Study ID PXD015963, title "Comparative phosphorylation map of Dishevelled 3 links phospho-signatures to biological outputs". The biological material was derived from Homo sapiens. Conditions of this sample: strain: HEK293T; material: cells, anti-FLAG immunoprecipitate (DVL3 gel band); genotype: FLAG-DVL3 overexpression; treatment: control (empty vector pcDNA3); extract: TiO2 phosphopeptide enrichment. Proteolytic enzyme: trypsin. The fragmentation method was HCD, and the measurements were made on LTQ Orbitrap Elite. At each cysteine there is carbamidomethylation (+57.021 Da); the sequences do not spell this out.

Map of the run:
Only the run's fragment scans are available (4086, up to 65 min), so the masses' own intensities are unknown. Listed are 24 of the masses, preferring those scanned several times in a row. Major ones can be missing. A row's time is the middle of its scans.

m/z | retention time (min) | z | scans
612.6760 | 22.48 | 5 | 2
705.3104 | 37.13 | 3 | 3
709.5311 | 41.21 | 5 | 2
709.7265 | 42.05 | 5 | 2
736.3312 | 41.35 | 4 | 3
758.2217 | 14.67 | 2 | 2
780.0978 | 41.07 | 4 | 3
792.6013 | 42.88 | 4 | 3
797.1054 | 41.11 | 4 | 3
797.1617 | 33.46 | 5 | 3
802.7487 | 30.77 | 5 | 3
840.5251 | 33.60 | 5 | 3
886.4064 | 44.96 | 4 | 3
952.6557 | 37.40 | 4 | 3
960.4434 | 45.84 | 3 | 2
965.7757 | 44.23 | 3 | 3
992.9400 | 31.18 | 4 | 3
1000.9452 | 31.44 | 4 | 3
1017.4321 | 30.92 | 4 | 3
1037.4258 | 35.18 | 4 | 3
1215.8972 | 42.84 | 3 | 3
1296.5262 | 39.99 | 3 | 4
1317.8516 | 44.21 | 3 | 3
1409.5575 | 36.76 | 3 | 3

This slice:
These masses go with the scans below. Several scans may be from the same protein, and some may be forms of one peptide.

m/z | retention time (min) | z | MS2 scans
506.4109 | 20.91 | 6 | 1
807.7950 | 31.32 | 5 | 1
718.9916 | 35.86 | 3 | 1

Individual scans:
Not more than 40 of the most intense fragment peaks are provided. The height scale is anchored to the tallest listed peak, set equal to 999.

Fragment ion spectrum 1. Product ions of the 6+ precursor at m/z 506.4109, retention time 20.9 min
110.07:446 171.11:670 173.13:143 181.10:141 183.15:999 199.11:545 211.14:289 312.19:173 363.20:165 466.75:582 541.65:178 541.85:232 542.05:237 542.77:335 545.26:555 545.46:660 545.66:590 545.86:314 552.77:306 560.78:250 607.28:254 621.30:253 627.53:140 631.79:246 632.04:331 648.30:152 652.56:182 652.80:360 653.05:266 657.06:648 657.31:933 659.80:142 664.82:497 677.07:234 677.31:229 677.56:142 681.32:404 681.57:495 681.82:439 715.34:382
Call: TPLPTVNERDTENHTSHGDGRQEVTSR [good]
Peak labels: 171.11 a2, 466.75 y8(2+), 199.11 b2, 664.82 y12(2+), 110.07 imm H, 715.34 y13(2+), 552.77 y10(2+), 621.30 y11(2+), 312.19 b3, 363.20 y3, 181.10 b2-H2O

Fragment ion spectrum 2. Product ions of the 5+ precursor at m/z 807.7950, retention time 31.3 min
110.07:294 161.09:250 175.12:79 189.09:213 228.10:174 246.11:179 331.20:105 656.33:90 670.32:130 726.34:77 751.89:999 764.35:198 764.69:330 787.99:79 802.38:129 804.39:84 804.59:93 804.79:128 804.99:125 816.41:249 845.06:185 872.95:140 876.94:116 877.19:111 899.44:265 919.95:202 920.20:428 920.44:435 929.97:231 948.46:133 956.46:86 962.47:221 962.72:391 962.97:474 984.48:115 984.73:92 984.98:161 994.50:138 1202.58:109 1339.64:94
Call: TSGIGDSRPPSFHPNVSSSHENLEPETETESVVSLRR [good]
Peak labels: 751.89 y13(2+), 764.69 b22(3+) 13C, 110.07 imm H, 899.44 y24(3+), 161.09 a2, 816.41 y14(2+), 929.97 y16(2+), 189.09 b2, 764.35 b22(3+), 845.06 b24(3+), 246.11 b3, 228.10 b3-H2O, 872.95 y15(2+), 994.50 y17(2+), 670.32 b13(2+), 804.79 p-NH3(5+) 13C2, 804.99 p-NH3(5+) 13C3, 1202.58 b12, 1339.64 b13, 804.59 p-NH3(5+) 13C, 804.39 p-NH3(5+), 175.12 y1, 726.34 b21(3+)

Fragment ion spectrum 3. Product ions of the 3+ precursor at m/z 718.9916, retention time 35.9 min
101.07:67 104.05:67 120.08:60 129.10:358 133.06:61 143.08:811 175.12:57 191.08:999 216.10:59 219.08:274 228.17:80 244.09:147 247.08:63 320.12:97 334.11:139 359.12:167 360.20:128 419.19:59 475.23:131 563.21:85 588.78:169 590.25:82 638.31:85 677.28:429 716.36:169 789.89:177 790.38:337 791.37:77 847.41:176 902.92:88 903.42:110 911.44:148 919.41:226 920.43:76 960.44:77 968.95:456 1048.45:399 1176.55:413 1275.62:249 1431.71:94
Call: SMDQDFGVVKEEISDDNAR [firm]
Peak labels: 191.08 a2, 968.95 y17(2+), 677.28 y6, 1176.55 y10, 1048.45 y9, 790.38 y7, 219.08 b2, 1275.62 y11, 919.41 y8, 789.89 y14(2+), 847.41 y15(2+), 588.78 y10(2+), 716.36 y13(2+), 359.12 int. DQD, 911.44 y16(2+), 244.09 int. DQ, 334.11 b3, 475.23 y4, 360.20 y3, 903.42 y16-NH3(2+) 13C, 320.12 int. DFG, 1431.71 y13, 902.92 y16-NH3(2+), 638.31 y11(2+), 590.25 y5, 228.17 int. VK, 960.44 y17-NH3(2+), 101.07 imm Q, 104.05 imm M, 247.08 int. MD, 120.08 imm F, 419.19 int. DFGV, 216.10 int. DQ-CO, 175.12 y1

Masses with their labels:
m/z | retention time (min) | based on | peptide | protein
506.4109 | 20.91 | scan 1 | TPLPTVNERDTENHTSHGDGRQEVTSR | MARK3
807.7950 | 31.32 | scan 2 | TSGIGDSRPPSFHPNVSSSHENLEPETETESVVSLRR | DVL2
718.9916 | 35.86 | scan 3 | SMDQDFGVVKEEISDDNAR | DVL2

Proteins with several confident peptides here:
- Scans 2 and 3: 2 peptides of Segment polarity protein dishevelled homolog DVL-2 (DVL2, O14641). These scans cover residues 59-77 and 125-161 of its 736 residues.